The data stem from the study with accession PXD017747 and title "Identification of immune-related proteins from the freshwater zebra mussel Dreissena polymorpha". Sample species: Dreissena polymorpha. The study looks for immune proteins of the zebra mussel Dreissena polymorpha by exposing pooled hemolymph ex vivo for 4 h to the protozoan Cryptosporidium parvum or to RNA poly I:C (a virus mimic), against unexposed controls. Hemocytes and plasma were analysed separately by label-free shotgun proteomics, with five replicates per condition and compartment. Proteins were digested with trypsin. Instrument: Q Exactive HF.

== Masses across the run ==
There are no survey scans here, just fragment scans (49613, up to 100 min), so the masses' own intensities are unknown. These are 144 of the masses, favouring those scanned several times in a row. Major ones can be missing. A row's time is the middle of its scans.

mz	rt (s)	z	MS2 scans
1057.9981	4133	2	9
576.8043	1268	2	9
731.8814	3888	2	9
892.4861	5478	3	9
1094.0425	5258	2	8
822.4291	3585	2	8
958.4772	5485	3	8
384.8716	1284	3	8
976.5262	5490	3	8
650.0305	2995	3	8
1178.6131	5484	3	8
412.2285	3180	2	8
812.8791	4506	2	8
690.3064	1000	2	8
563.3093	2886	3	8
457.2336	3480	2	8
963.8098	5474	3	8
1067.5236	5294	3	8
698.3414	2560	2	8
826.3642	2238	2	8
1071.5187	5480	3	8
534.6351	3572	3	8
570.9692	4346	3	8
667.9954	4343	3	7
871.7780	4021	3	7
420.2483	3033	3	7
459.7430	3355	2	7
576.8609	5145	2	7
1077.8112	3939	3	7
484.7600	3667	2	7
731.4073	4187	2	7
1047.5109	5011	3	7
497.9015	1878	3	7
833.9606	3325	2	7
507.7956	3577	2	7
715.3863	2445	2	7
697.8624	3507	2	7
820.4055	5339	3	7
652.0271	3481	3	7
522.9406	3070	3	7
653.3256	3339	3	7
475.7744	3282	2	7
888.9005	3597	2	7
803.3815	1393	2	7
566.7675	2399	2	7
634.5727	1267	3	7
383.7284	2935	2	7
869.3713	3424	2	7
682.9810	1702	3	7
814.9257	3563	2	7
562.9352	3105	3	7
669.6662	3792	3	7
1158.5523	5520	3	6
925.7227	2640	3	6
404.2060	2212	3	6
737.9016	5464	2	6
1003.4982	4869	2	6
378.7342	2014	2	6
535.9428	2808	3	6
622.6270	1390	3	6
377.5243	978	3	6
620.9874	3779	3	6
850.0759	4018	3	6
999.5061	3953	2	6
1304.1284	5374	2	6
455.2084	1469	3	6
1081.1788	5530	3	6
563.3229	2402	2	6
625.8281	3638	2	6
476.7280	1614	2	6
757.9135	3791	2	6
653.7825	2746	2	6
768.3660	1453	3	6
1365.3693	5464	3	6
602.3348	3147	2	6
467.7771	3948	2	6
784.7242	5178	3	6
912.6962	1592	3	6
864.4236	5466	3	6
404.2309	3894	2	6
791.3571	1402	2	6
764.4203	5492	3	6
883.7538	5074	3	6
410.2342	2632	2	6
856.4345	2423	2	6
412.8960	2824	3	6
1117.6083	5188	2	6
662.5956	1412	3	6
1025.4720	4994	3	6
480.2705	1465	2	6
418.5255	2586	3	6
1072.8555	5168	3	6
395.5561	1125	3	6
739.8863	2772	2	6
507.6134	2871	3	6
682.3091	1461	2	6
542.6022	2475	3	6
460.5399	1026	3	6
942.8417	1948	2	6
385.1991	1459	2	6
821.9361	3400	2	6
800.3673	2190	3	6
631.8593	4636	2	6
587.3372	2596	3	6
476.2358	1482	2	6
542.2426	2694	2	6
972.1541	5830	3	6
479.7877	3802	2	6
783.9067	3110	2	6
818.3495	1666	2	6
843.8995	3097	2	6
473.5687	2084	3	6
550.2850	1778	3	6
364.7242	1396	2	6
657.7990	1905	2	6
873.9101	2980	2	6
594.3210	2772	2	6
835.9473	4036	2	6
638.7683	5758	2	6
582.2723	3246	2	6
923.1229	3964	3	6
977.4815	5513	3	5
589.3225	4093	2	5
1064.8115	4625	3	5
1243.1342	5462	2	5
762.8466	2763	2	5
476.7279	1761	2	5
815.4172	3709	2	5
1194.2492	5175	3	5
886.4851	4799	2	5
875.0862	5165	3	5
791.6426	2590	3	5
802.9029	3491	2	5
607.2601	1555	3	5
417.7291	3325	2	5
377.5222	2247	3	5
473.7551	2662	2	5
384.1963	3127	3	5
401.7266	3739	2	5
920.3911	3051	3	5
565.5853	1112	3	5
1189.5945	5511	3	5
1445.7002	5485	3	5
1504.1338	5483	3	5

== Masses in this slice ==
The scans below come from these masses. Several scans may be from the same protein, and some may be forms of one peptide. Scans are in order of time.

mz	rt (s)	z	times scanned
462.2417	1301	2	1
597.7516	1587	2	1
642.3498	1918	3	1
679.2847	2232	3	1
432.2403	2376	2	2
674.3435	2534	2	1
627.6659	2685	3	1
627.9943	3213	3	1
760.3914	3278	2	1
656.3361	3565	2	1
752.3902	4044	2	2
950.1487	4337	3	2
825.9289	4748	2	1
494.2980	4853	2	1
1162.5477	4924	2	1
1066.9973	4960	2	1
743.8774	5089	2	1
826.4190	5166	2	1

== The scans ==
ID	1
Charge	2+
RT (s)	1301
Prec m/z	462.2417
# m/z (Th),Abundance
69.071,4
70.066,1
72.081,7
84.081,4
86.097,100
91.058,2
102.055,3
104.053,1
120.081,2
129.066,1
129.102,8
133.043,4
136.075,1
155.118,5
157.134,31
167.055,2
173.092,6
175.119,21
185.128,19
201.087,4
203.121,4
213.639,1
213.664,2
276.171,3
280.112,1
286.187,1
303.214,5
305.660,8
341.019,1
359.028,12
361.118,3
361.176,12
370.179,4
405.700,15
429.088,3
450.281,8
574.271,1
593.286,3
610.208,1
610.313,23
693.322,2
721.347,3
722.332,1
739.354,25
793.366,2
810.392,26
Call: IAEC(cam)FKR - confident
Source protein: Profilin (DPMN_048050, A0A9D4I3M4)
Ion assignments: 175.119: y1; 303.214: y2; 450.281: y3; 610.313: y4; 305.660: y4++; 739.354: y5; 370.179: y5++; 810.392: y6; 405.700: y6++; 185.128: b2; 286.187: y2-NH3; 593.286: y4-NH3; 721.347: y5-H2O; 722.332: y5-NH3; 361.176: y5-H2O++; 793.366: y6-NH3; 157.134: a2; 173.092: int AE-CO; 201.087: int AE; 276.171: int FK; 361.118: int AEC(cam); 84.081: immonium K-NH3; 86.097: immonium L/I; 102.055: immonium E; 120.081: immonium F; 133.043: immonium C(cam)

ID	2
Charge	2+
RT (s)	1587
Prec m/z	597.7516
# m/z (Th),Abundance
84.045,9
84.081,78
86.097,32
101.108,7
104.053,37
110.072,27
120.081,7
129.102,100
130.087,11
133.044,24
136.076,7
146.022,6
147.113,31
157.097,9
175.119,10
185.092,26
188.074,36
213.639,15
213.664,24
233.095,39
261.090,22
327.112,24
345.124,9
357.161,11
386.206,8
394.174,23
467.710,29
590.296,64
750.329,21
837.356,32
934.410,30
Call: MEPSC(cam)PVC(cam)SK - confident
Source protein: C1q domain-containing protein (DPMN_135949, A0A9D4JG89)
Ion assignments: 147.113: y1; 394.174: y3; 590.296: y5; 750.329: y6; 837.356: y7; 934.410: y8; 467.710: y8++; 261.090: b2; 129.102: y1-H2O; 130.087: y1-NH3; 233.095: a2; 157.097: int PS-CO; 185.092: int PS; 327.112: int PSC(cam)-H2O; 345.124: int PSC(cam); 357.161: int C(cam)PV; 84.045: immonium E-H2O; 84.081: immonium K-NH3; 101.108: immonium K; 104.053: immonium M; 133.044: immonium C(cam)

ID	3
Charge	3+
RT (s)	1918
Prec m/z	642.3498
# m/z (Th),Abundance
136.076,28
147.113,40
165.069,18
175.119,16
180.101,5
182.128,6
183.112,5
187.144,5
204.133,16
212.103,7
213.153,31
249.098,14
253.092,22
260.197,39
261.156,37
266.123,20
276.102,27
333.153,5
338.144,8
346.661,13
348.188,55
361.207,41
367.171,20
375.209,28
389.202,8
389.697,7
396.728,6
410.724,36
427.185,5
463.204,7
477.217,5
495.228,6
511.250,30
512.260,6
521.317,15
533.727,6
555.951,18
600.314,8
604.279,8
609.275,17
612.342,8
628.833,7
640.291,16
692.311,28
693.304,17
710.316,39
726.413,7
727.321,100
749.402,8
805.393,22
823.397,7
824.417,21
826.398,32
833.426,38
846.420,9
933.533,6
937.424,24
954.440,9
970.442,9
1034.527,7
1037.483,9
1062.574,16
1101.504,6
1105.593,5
Call: VLRNEHALEHTLHDIK - confident
Source protein: C1q domain-containing protein (DPMN_135949, A0A9D4JG89)
Ion assignments: 147.113: y1; 260.197: y2; 726.413: y6; 1105.593: y9; 612.342: b5; 749.402: b6; 375.209: b6++; 410.724: b7++; 933.533: b8; 1062.574: b9; 600.314: b10++; 833.426: b14++; 824.417: b14-H2O++; 338.144: int EHA

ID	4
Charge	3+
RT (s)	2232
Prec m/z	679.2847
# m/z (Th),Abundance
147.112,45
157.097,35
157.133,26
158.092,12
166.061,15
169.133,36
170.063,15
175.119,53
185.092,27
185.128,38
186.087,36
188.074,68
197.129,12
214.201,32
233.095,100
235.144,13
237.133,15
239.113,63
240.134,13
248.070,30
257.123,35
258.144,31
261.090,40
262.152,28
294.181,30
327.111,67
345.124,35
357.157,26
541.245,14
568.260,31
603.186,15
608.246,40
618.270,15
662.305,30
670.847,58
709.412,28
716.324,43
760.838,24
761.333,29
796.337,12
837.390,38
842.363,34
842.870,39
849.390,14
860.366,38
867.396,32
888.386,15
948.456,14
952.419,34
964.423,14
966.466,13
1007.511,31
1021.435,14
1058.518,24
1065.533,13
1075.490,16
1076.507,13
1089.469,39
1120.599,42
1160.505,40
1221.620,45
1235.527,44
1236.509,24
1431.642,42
Relative to scan 2, the neutral mass is about 841.34 Da heavier. Recurring here: that scan's b2 and y1. Moved by the same mass, divided by the ion's charge: that scan's y3 to 1235.527 (y9 here), y5 to 1431.642 (y11 here), y8++ to 888.386 (y14++ here).
Call: MEPSC(cam)PVC(cam)SKYEYEEK - confident
Source protein: C1q domain-containing protein (DPMN_135949, A0A9D4JG89)
Ion assignments: 147.112: y1; 568.260: y4; 860.366: y6; 1075.490: y8; 1235.527: y9; 618.270: y9++; 1431.642: y11; 716.324: y11++; 796.337: y12++; 888.386: y14++; 261.090: b2; 258.144: y2-H2O; 842.363: y6-H2O; 233.095: a2; 327.111: int PSC(cam)-H2O; 345.124: int PSC(cam); 357.157: int C(cam)PV; 541.245: int PSC(cam)PV

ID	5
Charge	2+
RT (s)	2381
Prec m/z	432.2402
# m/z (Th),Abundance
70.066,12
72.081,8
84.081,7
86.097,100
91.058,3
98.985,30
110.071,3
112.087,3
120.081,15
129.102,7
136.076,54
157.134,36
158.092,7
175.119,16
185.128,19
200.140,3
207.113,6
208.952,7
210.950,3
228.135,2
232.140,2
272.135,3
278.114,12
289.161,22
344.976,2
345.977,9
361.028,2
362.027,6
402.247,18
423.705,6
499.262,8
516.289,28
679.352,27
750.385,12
Call: LAYNIGGR - confident
Source protein: Laminin G domain-containing protein (DPMN_186673, A0A9D4I9K3)
Ion assignments: 175.119: y1; 232.140: y2; 289.161: y3; 402.247: y4; 516.289: y5; 679.352: y6; 750.385: y7; 185.128: b2; 158.092: y1-NH3; 272.135: y3-NH3; 499.262: y5-NH3; 157.134: a2; 200.140: int NI-CO; 228.135: int NI; 278.114: int YN; 86.097: immonium L/I; 112.087: immonium R-NH3; 136.076: immonium Y

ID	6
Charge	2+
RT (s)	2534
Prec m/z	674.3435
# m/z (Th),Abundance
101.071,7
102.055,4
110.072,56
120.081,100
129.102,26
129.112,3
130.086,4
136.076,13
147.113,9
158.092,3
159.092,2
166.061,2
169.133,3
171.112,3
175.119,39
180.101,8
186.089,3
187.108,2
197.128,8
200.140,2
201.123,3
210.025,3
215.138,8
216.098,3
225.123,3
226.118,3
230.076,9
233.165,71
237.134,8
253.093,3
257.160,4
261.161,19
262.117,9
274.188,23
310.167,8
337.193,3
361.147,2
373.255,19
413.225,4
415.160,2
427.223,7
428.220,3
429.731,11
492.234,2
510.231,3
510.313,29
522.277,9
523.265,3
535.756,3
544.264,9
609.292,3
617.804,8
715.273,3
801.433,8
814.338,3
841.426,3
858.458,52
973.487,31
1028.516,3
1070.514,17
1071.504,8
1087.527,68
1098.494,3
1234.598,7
Call: LFNDGQYHVVR - confident
Source protein: Laminin G domain-containing protein (DPMN_186673, A0A9D4I9K3)
Ion assignments: 175.119: y1; 274.188: y2; 373.255: y3; 510.313: y4; 337.193: y5++; 801.433: y6; 858.458: y7; 429.731: y7++; 973.487: y8; 1087.527: y9; 544.264: y9++; 1234.598: y10; 617.804: y10++; 261.161: b2; 158.092: y1-NH3; 257.160: y2-NH3; 841.426: y7-NH3; 1070.514: y9-NH3; 535.756: y9-NH3++; 609.292: y10-NH3++; 233.165: a2; 186.089: int GQ; 230.076: int ND; 237.134: int HV; 262.117: int FN; 415.160: int NDGQ; 101.071: immonium Q; 110.072: immonium H; 120.081: immonium F; 129.112: immonium R; 136.076: immonium Y

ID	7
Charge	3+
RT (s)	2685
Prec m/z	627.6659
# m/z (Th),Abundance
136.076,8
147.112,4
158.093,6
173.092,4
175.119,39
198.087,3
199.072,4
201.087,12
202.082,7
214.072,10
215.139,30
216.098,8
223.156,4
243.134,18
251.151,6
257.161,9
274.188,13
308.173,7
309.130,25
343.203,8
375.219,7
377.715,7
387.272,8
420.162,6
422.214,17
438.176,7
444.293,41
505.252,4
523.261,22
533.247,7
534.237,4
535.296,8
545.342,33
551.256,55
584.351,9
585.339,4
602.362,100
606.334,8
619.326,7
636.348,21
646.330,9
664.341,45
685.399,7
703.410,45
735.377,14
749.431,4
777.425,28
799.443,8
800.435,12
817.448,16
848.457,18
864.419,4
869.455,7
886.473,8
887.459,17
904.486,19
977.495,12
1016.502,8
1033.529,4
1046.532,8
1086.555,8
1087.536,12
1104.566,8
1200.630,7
Call: LENGHIIAESNTGTGLVR - confident
Source protein: Laminin G domain-containing protein (DPMN_186673, A0A9D4I9K3)
Ion assignments: 175.119: y1; 274.188: y2; 387.272: y3; 444.293: y4; 545.342: y5; 602.362: y6; 703.410: y7; 817.448: y8; 904.486: y9; 1033.529: y10; 1104.566: y11; 243.134: b2; 551.256: b5; 664.341: b6; 777.425: b7; 848.457: b8; 158.093: y1-NH3; 257.161: y2-NH3; 584.351: y6-H2O; 585.339: y6-NH3; 685.399: y7-H2O; 343.203: y7-H2O++; 799.443: y8-H2O; 886.473: y9-H2O; 887.459: y9-NH3; 1016.502: y10-NH3; 1086.555: y11-H2O; 1087.536: y11-NH3; 1200.630: y12-NH3; 533.247: b5-H2O; 646.330: b6-H2O; 1046.532: b10-H2O; 215.139: a2; 523.261: a5; 636.348: a6; 749.431: a7; 173.092: int AE-CO; 198.087: int NT-H2O; 201.087: int AE; 202.082: int SN; 216.098: int NT; 223.156: int HI-CO; 251.151: int HI; 308.173: int GHI; 309.130: int NGH; 422.214: int NGHI; 438.176: int ENGH

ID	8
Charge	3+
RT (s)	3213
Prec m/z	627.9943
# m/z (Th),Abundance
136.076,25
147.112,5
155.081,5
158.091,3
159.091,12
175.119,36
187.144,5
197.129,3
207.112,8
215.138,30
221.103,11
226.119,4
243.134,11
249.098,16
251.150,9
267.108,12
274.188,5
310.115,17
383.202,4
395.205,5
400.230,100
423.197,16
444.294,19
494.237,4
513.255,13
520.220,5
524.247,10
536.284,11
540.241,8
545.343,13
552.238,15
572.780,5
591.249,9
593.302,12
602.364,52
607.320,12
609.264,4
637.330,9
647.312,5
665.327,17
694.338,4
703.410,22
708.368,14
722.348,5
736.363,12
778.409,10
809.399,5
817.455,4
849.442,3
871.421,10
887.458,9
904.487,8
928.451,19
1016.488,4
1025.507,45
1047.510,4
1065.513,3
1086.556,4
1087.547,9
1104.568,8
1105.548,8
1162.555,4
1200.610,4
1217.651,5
Relative to scan 7, this peptide measures about 0.99 Da heavier. The peaks in common include that scan's y2, y4, y5, y6, y7, y8, y9 and y11. Moved by the same mass: scan 7's b5 to 552.238, b6 to 665.327, b7 to 778.409, b8 to 849.442.
Call: LEN(deam)GHIIAESNTGTGLVR - fairly confident
Source protein: Laminin G domain-containing protein (DPMN_186673, A0A9D4I9K3)
Ion assignments: 175.119: y1; 274.188: y2; 444.294: y4; 545.343: y5; 602.364: y6; 703.410: y7; 817.455: y8; 904.487: y9; 1104.568: y11; 1217.651: y12; 243.134: b2; 552.238: b5; 665.327: b6; 778.409: b7; 849.442: b8; 1065.513: b10; 158.091: y1-NH3; 400.230: y8-H2O++; 887.458: y9-NH3; 1086.556: y11-H2O; 1087.547: y11-NH3; 647.312: b6-H2O; 1047.510: b10-H2O; 215.138: a2; 524.247: a5; 637.330: a6; 251.150: int HI; 310.115: int N(deam)GH; 423.197: int N(deam)GHI

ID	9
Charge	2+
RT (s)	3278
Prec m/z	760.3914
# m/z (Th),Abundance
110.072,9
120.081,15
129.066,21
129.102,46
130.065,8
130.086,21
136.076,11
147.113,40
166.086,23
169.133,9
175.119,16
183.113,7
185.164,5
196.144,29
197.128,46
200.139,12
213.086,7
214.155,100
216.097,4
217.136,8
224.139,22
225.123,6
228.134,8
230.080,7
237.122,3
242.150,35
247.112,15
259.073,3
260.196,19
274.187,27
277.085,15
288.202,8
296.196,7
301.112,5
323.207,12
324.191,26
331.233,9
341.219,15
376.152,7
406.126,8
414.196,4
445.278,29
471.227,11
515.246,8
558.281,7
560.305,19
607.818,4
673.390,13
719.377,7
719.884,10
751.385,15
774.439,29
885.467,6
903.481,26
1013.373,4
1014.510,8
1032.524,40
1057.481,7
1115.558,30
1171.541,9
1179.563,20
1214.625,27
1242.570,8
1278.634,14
Call: QIVM(ox)EETLDNAIK - confident
Source protein: C1q domain-containing protein (DPMN_135949, A0A9D4JG89)
Ion assignments: 147.113: y1; 260.196: y2; 331.233: y3; 445.278: y4; 560.305: y5; 673.390: y6; 774.439: y7; 903.481: y8; 1032.524: y9; 1179.563: y10; 1278.634: y11; 242.150: b2; 341.219: b3; 129.102: y1-H2O; 130.086: y1-NH3; 885.467: y8-H2O; 1014.510: y9-H2O; 1115.558: y10-CH4SO; 1214.625: y11-CH4SO; 224.139: b2-H2O; 225.123: b2-NH3; 323.207: b3-H2O; 324.191: b3-NH3; 471.227: b4-NH3; 1057.481: b9-H2O; 1171.541: b10-H2O; 1242.570: b11-H2O; 214.155: a2; 751.385: prec-H2O++; 230.080: int DN; 247.112: int VM(ox); 259.073: int M(ox)E-H2O; 277.085: int M(ox)E; 376.152: int VM(ox)E; 406.126: int M(ox)EE; 414.196: int LDNA

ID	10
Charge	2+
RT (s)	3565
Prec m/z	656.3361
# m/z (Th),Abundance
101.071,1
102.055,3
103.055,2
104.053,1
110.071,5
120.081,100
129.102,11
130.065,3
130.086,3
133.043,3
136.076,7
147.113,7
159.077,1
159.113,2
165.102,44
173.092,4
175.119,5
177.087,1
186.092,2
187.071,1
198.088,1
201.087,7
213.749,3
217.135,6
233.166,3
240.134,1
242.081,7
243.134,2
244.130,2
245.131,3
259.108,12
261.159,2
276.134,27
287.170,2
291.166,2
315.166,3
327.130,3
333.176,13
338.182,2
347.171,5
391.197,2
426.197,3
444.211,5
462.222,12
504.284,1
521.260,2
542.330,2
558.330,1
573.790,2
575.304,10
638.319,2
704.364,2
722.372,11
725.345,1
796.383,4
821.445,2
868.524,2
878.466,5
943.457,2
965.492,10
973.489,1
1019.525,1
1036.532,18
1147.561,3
Call: FQASGVFLEGEK - confident
Source protein: Profilin (DPMN_048050, A0A9D4I3M4)
Ion assignments: 147.113: y1; 333.176: y3; 462.222: y4; 575.304: y5; 722.372: y6; 821.445: y7; 878.466: y8; 965.492: y9; 1036.532: y10; 276.134: b2; 347.171: b3; 129.102: y1-H2O; 130.086: y1-NH3; 315.166: y3-H2O; 444.211: y4-H2O; 704.364: y6-H2O; 573.790: y11-H2O++; 259.108: b2-NH3; 159.077: int AS; 187.071: int EG; 233.166: int FL-CO; 243.134: int LE; 244.130: int SGV; 261.159: int FL; 391.197: int SGVF; 101.071: immonium Q; 102.055: immonium E; 120.081: immonium F

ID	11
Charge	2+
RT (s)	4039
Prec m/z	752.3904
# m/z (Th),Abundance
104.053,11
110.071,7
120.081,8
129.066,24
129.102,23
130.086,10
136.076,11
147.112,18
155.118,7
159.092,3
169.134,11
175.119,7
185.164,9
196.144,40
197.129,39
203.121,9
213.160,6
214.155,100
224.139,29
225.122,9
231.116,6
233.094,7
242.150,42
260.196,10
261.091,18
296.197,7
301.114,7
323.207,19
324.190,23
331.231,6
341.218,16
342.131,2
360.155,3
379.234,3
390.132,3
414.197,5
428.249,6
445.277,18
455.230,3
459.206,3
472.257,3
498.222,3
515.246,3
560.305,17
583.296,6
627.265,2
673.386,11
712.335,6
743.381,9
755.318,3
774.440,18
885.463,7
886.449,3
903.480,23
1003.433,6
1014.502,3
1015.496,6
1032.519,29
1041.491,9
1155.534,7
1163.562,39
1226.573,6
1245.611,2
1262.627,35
Against scan 9, this peptide measures about 16.00 Da lighter. Recurring here: that scan's y2, y3, y4, y5, y6, y7, y8 and y9. Shifted by that mass: that scan's y10 to 1163.562, y11 to 1262.627.
Call: QIVMEETLDNAIK - confident
Source protein: C1q domain-containing protein (DPMN_135949, A0A9D4JG89)
Ion assignments: 147.112: y1; 260.196: y2; 331.231: y3; 445.277: y4; 560.305: y5; 673.386: y6; 774.440: y7; 903.480: y8; 1032.519: y9; 1163.562: y10; 1262.627: y11; 242.150: b2; 341.218: b3; 472.257: b4; 129.102: y1-H2O; 130.086: y1-NH3; 428.249: y4-NH3; 885.463: y8-H2O; 886.449: y8-NH3; 1014.502: y9-H2O; 1015.496: y9-NH3; 1245.611: y11-NH3; 224.139: b2-H2O; 225.122: b2-NH3; 323.207: b3-H2O; 324.190: b3-NH3; 455.230: b4-NH3; 583.296: b5-H2O; 712.335: b6-H2O; 1041.491: b9-H2O; 1155.534: b10-H2O; 1226.573: b11-H2O; 214.155: a2; 743.381: prec-H2O++; 185.164: int IV-CO; 203.121: int VM-CO; 213.160: int IV; 231.116: int VM; 233.094: int ME-CO; 261.091: int ME; 301.114: int DNA; 390.132: int MEE; 414.197: int LDNA; 459.206: int ETLD; 104.053: immonium M

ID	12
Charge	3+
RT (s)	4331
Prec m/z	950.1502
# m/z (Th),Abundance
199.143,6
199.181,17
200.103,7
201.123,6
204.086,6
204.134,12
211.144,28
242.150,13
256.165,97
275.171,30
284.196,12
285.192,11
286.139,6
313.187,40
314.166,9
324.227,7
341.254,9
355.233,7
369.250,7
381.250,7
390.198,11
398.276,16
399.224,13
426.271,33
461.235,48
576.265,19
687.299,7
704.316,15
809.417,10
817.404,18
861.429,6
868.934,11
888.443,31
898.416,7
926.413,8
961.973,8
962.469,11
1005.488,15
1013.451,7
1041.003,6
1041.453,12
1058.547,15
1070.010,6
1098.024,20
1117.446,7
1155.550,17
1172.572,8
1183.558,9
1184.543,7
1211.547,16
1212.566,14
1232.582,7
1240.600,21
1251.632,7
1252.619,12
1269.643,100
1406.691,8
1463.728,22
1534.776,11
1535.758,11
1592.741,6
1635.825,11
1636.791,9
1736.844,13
Call: AAIIGLDGGASWTTAGHPNGIALQDGEGAK - confident
Source protein: Profilin (DPMN_048050, A0A9D4I3M4)
Ion assignments: 275.171: y3; 461.235: y5; 576.265: y6; 704.316: y7; 817.404: y8; 888.443: y9; 1058.547: y11; 1172.572: y12; 1269.643: y13; 1406.691: y14; 1463.728: y15; 1534.776: y16; 1635.825: y17; 1736.844: y18; 868.934: y18++; 961.973: y19++; 1005.488: y20++; 1041.003: y21++; 1098.024: y23++; 1155.550: y24++; 1240.600: y26++; 256.165: b3; 369.250: b4; 426.271: b5; 201.123: y2-NH3; 687.299: y7-NH3; 1251.632: y13-H2O; 1252.619: y13-NH3; 809.417: y17-H2O++; 341.254: a4; 398.276: a5; 242.150: int LQ; 284.196: int IIG; 286.139: int GLD; 313.187: int ALQ; 355.233: int AIIG; 399.224: int IGLD; 962.469: y19++ M+1

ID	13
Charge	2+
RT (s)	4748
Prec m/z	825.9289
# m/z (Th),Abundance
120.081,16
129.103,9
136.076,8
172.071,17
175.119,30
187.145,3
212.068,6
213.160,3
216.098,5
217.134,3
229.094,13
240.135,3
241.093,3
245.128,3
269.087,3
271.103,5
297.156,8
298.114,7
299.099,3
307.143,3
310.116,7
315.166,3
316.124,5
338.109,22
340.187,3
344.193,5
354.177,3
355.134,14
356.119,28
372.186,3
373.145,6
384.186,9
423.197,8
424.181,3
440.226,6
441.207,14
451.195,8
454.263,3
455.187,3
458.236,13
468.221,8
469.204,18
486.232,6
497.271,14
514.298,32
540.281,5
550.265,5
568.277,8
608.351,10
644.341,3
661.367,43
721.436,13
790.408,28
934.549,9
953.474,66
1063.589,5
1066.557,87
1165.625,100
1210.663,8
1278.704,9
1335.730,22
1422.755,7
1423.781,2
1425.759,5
Call: NGGSGIVLYEFPLER - confident
Source protein: Laminin G domain-containing protein (DPMN_186673, A0A9D4I9K3)
Ion assignments: 175.119: y1; 514.298: y4; 661.367: y5; 790.408: y6; 953.474: y7; 1066.557: y8; 1165.625: y9; 1278.704: y10; 1335.730: y11; 1422.755: y12; 172.071: b2; 229.094: b3; 316.124: b4; 373.145: b5; 486.232: b6; 497.271: y4-NH3; 644.341: y5-NH3; 212.068: b3-NH3; 298.114: b4-H2O; 299.099: b4-NH3; 355.134: b5-H2O; 356.119: b5-NH3; 468.221: b6-H2O; 469.204: b6-NH3; 568.277: b7-NH3; 458.236: a6; 213.160: int IV; 217.134: int FP-CO; 245.128: int FP; 315.166: int GSGI; 340.187: int PLE; 120.081: immonium F; 136.076: immonium Y

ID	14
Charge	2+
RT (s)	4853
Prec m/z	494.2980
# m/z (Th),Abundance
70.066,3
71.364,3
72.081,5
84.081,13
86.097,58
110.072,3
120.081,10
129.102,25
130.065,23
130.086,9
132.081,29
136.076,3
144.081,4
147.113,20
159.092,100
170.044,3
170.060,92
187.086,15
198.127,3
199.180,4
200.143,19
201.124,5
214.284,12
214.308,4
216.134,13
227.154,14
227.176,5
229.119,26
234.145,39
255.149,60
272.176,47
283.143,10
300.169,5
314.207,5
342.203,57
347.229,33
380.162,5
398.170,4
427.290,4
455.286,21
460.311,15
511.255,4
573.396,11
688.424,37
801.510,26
Call: WLDLLLSK - confident
Source protein: Laminin G domain-containing protein (DPMN_186673, A0A9D4I9K3)
Ion assignments: 147.113: y1; 234.145: y2; 347.229: y3; 460.311: y4; 573.396: y5; 688.424: y6; 801.510: y7; 300.169: b2; 129.102: y1-H2O; 130.086: y1-NH3; 216.134: y2-H2O; 272.176: a2; 199.180: int LL-CO; 201.124: int LS; 227.176: int LL; 229.119: int LD; 314.207: int LLS; 342.203: int LDL; 427.290: int LLLS; 455.286: int LDLL; 84.081: immonium K-NH3; 86.097: immonium L/I; 159.092: immonium W

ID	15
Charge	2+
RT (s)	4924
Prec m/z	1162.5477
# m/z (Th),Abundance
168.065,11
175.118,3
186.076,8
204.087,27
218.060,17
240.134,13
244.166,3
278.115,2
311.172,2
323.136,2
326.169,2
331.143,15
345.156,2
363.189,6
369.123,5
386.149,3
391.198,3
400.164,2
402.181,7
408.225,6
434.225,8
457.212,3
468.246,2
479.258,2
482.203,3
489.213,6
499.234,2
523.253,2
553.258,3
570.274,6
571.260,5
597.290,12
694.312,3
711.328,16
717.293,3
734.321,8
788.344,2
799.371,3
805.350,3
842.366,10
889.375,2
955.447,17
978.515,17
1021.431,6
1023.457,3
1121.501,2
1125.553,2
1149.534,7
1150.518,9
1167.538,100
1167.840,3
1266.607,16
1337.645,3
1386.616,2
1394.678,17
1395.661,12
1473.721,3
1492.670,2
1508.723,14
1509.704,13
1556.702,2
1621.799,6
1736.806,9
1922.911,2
Call: GC(cam)LASVDLNGAVPDLMNYATDK - confident
Source protein: Laminin G domain-containing protein (DPMN_186673, A0A9D4I9K3)
Ion assignments: 363.189: y3; 434.225: y4; 597.290: y5; 711.328: y6; 842.366: y7; 955.447: y8; 1167.538: y10; 1266.607: y11; 1337.645: y12; 1394.678: y13; 1508.723: y14; 1621.799: y15; 1736.806: y16; 1922.911: y18; 218.060: b2; 331.143: b3; 402.181: b4; 489.213: b5; 694.312: y6-NH3; 1149.534: y10-H2O; 1150.518: y10-NH3; 570.274: b6-H2O; 278.115: int NY; 326.169: int PDL; 457.212: int PDLM; 734.321: int PDLMNY

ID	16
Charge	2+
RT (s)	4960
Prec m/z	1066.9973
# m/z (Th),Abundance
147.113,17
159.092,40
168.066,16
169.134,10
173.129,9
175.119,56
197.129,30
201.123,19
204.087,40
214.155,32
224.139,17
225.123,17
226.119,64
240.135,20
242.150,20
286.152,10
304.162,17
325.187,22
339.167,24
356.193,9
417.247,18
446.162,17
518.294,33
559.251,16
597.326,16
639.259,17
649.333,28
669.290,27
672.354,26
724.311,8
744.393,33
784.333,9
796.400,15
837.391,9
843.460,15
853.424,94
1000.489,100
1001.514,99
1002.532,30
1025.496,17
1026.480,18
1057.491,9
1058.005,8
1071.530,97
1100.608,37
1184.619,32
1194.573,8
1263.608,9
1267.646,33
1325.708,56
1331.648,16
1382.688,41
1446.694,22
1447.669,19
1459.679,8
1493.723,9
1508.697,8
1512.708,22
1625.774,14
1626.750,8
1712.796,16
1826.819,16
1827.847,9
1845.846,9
Call: QLNSNEDM(ox)LAFGFMTLER picked at isotope +1 - confident
Source protein: Laminin G domain-containing protein (DPMN_186673, A0A9D4I9K3)
Ion assignments: 175.119: y1; 304.162: y2; 417.247: y3; 518.294: y4; 649.333: y5; 796.400: y6; 853.424: y7; 1000.489: y8; 1071.530: y9; 1184.619: y10; 1331.648: y11; 242.150: b2; 356.193: b3; 286.152: y2-H2O; 1267.646: y11-CH4SO; 1625.774: y14-CH4SO; 1712.796: y15-CH4SO; 224.139: b2-H2O; 225.123: b2-NH3; 339.167: b3-NH3; 669.290: b6-NH3; 214.155: a2; 1057.491: prec-H2O++

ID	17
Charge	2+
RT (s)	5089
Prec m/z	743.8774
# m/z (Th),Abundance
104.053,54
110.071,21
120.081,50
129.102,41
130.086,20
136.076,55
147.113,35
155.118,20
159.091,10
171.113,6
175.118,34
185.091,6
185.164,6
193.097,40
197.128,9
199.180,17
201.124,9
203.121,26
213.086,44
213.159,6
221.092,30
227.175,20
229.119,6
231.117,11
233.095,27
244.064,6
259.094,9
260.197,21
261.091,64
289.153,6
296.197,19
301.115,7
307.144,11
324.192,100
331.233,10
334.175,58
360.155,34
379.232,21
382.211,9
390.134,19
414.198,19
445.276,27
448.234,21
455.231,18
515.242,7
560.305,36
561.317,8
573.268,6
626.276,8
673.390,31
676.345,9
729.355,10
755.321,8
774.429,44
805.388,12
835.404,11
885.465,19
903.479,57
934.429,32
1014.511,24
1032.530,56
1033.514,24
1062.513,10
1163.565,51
Compared with scan 11, the neutral mass is about 17.03 Da lighter. The peaks in common include that scan's y3, y4, y5, y6, y7, y8, y9 and y10. Shifted by that mass: scan 11's b3 to 324.192, b4 to 455.231.
Call: (pyro)-QIVMEETLDNAIK - confident
Source protein: C1q domain-containing protein (DPMN_135949, A0A9D4JG89)
Ion assignments: 147.113: y1; 260.197: y2; 331.233: y3; 445.276: y4; 560.305: y5; 673.390: y6; 774.429: y7; 903.479: y8; 1032.530: y9; 1163.565: y10; 324.192: b3; 455.231: b4; 129.102: y1-H2O; 130.086: y1-NH3; 885.465: y8-H2O; 1014.511: y9-H2O; 197.128: a2; 296.197: a3; 185.164: int IV-CO; 201.124: int LD-CO; 203.121: int VM-CO; 213.159: int IV; 229.119: int LD; 231.117: int VM; 233.095: int ME-CO; 259.094: int EE; 261.091: int ME; 301.115: int DNA; 390.134: int MEE; 414.198: int LDNA; 104.053: immonium M

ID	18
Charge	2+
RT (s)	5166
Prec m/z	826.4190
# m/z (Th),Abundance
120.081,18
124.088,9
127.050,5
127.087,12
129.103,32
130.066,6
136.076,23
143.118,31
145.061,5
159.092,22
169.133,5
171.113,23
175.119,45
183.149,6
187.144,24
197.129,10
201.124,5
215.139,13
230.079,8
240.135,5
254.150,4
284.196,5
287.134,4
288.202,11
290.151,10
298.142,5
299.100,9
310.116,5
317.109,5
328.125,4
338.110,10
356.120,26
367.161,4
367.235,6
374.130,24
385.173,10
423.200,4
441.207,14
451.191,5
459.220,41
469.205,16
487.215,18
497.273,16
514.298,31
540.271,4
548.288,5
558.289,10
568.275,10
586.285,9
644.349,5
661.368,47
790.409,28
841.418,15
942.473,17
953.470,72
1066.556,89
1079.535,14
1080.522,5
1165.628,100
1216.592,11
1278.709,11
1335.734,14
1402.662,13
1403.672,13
Against scan 13, this peptide measures about 0.98 Da heavier. Shared peaks include that scan's y4, y5, y6, y7, y8, y9, y10 and y11. Moved by the same mass: scan 13's b3 to 230.079, b4 to 317.109, b5 to 374.130, b6 to 487.215.
Call: N(deam)GGSGIVLYEFPLER - confident
Source protein: Laminin G domain-containing protein (DPMN_186673, A0A9D4I9K3)
Ion assignments: 175.119: y1; 514.298: y4; 661.368: y5; 790.409: y6; 953.470: y7; 1066.556: y8; 1165.628: y9; 1278.709: y10; 1335.734: y11; 230.079: b3; 317.109: b4; 374.130: b5; 487.215: b6; 586.285: b7; 287.134: y2-NH3; 497.273: y4-NH3; 299.100: b4-H2O; 356.120: b5-H2O; 469.205: b6-H2O; 568.275: b7-H2O; 145.061: a2; 459.220: a6; 558.289: a7; 143.118: int GI-CO; 171.113: int GI; 120.081: immonium F; 136.076: immonium Y

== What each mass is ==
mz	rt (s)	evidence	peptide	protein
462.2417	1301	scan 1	IAEC(cam)FKR	Profilin (A0A9D4I3M4)
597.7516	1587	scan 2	MEPSC(cam)PVC(cam)SK	C1q domain-containing protein (A0A9D4JG89)
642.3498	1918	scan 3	VLRNEHALEHTLHDIK	C1q domain-containing protein (A0A9D4JG89)
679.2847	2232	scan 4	MEPSC(cam)PVC(cam)SKYEYEEK	C1q domain-containing protein (A0A9D4JG89)
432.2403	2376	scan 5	LAYNIGGR	Laminin G domain-containing protein (A0A9D4I9K3)
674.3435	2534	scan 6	LFNDGQYHVVR	Laminin G domain-containing protein (A0A9D4I9K3)
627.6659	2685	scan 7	LENGHIIAESNTGTGLVR	Laminin G domain-containing protein (A0A9D4I9K3)
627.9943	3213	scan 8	LEN(deam)GHIIAESNTGTGLVR	Laminin G domain-containing protein (A0A9D4I9K3)
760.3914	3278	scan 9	QIVM(ox)EETLDNAIK	C1q domain-containing protein (A0A9D4JG89)
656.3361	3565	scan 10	FQASGVFLEGEK	Profilin (A0A9D4I3M4)
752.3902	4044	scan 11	QIVMEETLDNAIK	C1q domain-containing protein (A0A9D4JG89)
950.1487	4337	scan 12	AAIIGLDGGASWTTAGHPNGIALQDGEGAK	Profilin (A0A9D4I3M4)
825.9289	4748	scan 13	NGGSGIVLYEFPLER	Laminin G domain-containing protein (A0A9D4I9K3)
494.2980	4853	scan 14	WLDLLLSK	Laminin G domain-containing protein (A0A9D4I9K3)
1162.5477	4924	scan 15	GC(cam)LASVDLNGAVPDLMNYATDK	Laminin G domain-containing protein (A0A9D4I9K3)
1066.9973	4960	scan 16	QLNSNEDM(ox)LAFGFMTLER picked at isotope +1	Laminin G domain-containing protein (A0A9D4I9K3)
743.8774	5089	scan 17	(pyro)-QIVMEETLDNAIK	C1q domain-containing protein (A0A9D4JG89)
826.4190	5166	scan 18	N(deam)GGSGIVLYEFPLER	Laminin G domain-containing protein (A0A9D4I9K3)

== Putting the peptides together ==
- Scans 1, 10 and 12: 3 peptides of Profilin (DPMN_048050, A0A9D4I3M4). These scans cover residues 21-57 and 63-74 of its 135 residues.
- Scans 2, 3, 4, 9, 11 and 17: 4 peptides of C1q domain-containing protein (DPMN_135949, A0A9D4JG89). These scans cover residues 21-36, 41-56 and 87-99 of its 268 residues.
- Scans 5, 6, 7, 8, 13, 14, 15, 16 and 18: 7 peptides of Laminin G domain-containing protein (DPMN_186673, A0A9D4I9K3). These scans cover residues 38-45, 124-145, 202-234, 255-272, 279-289 and 354-361 of its 505 residues.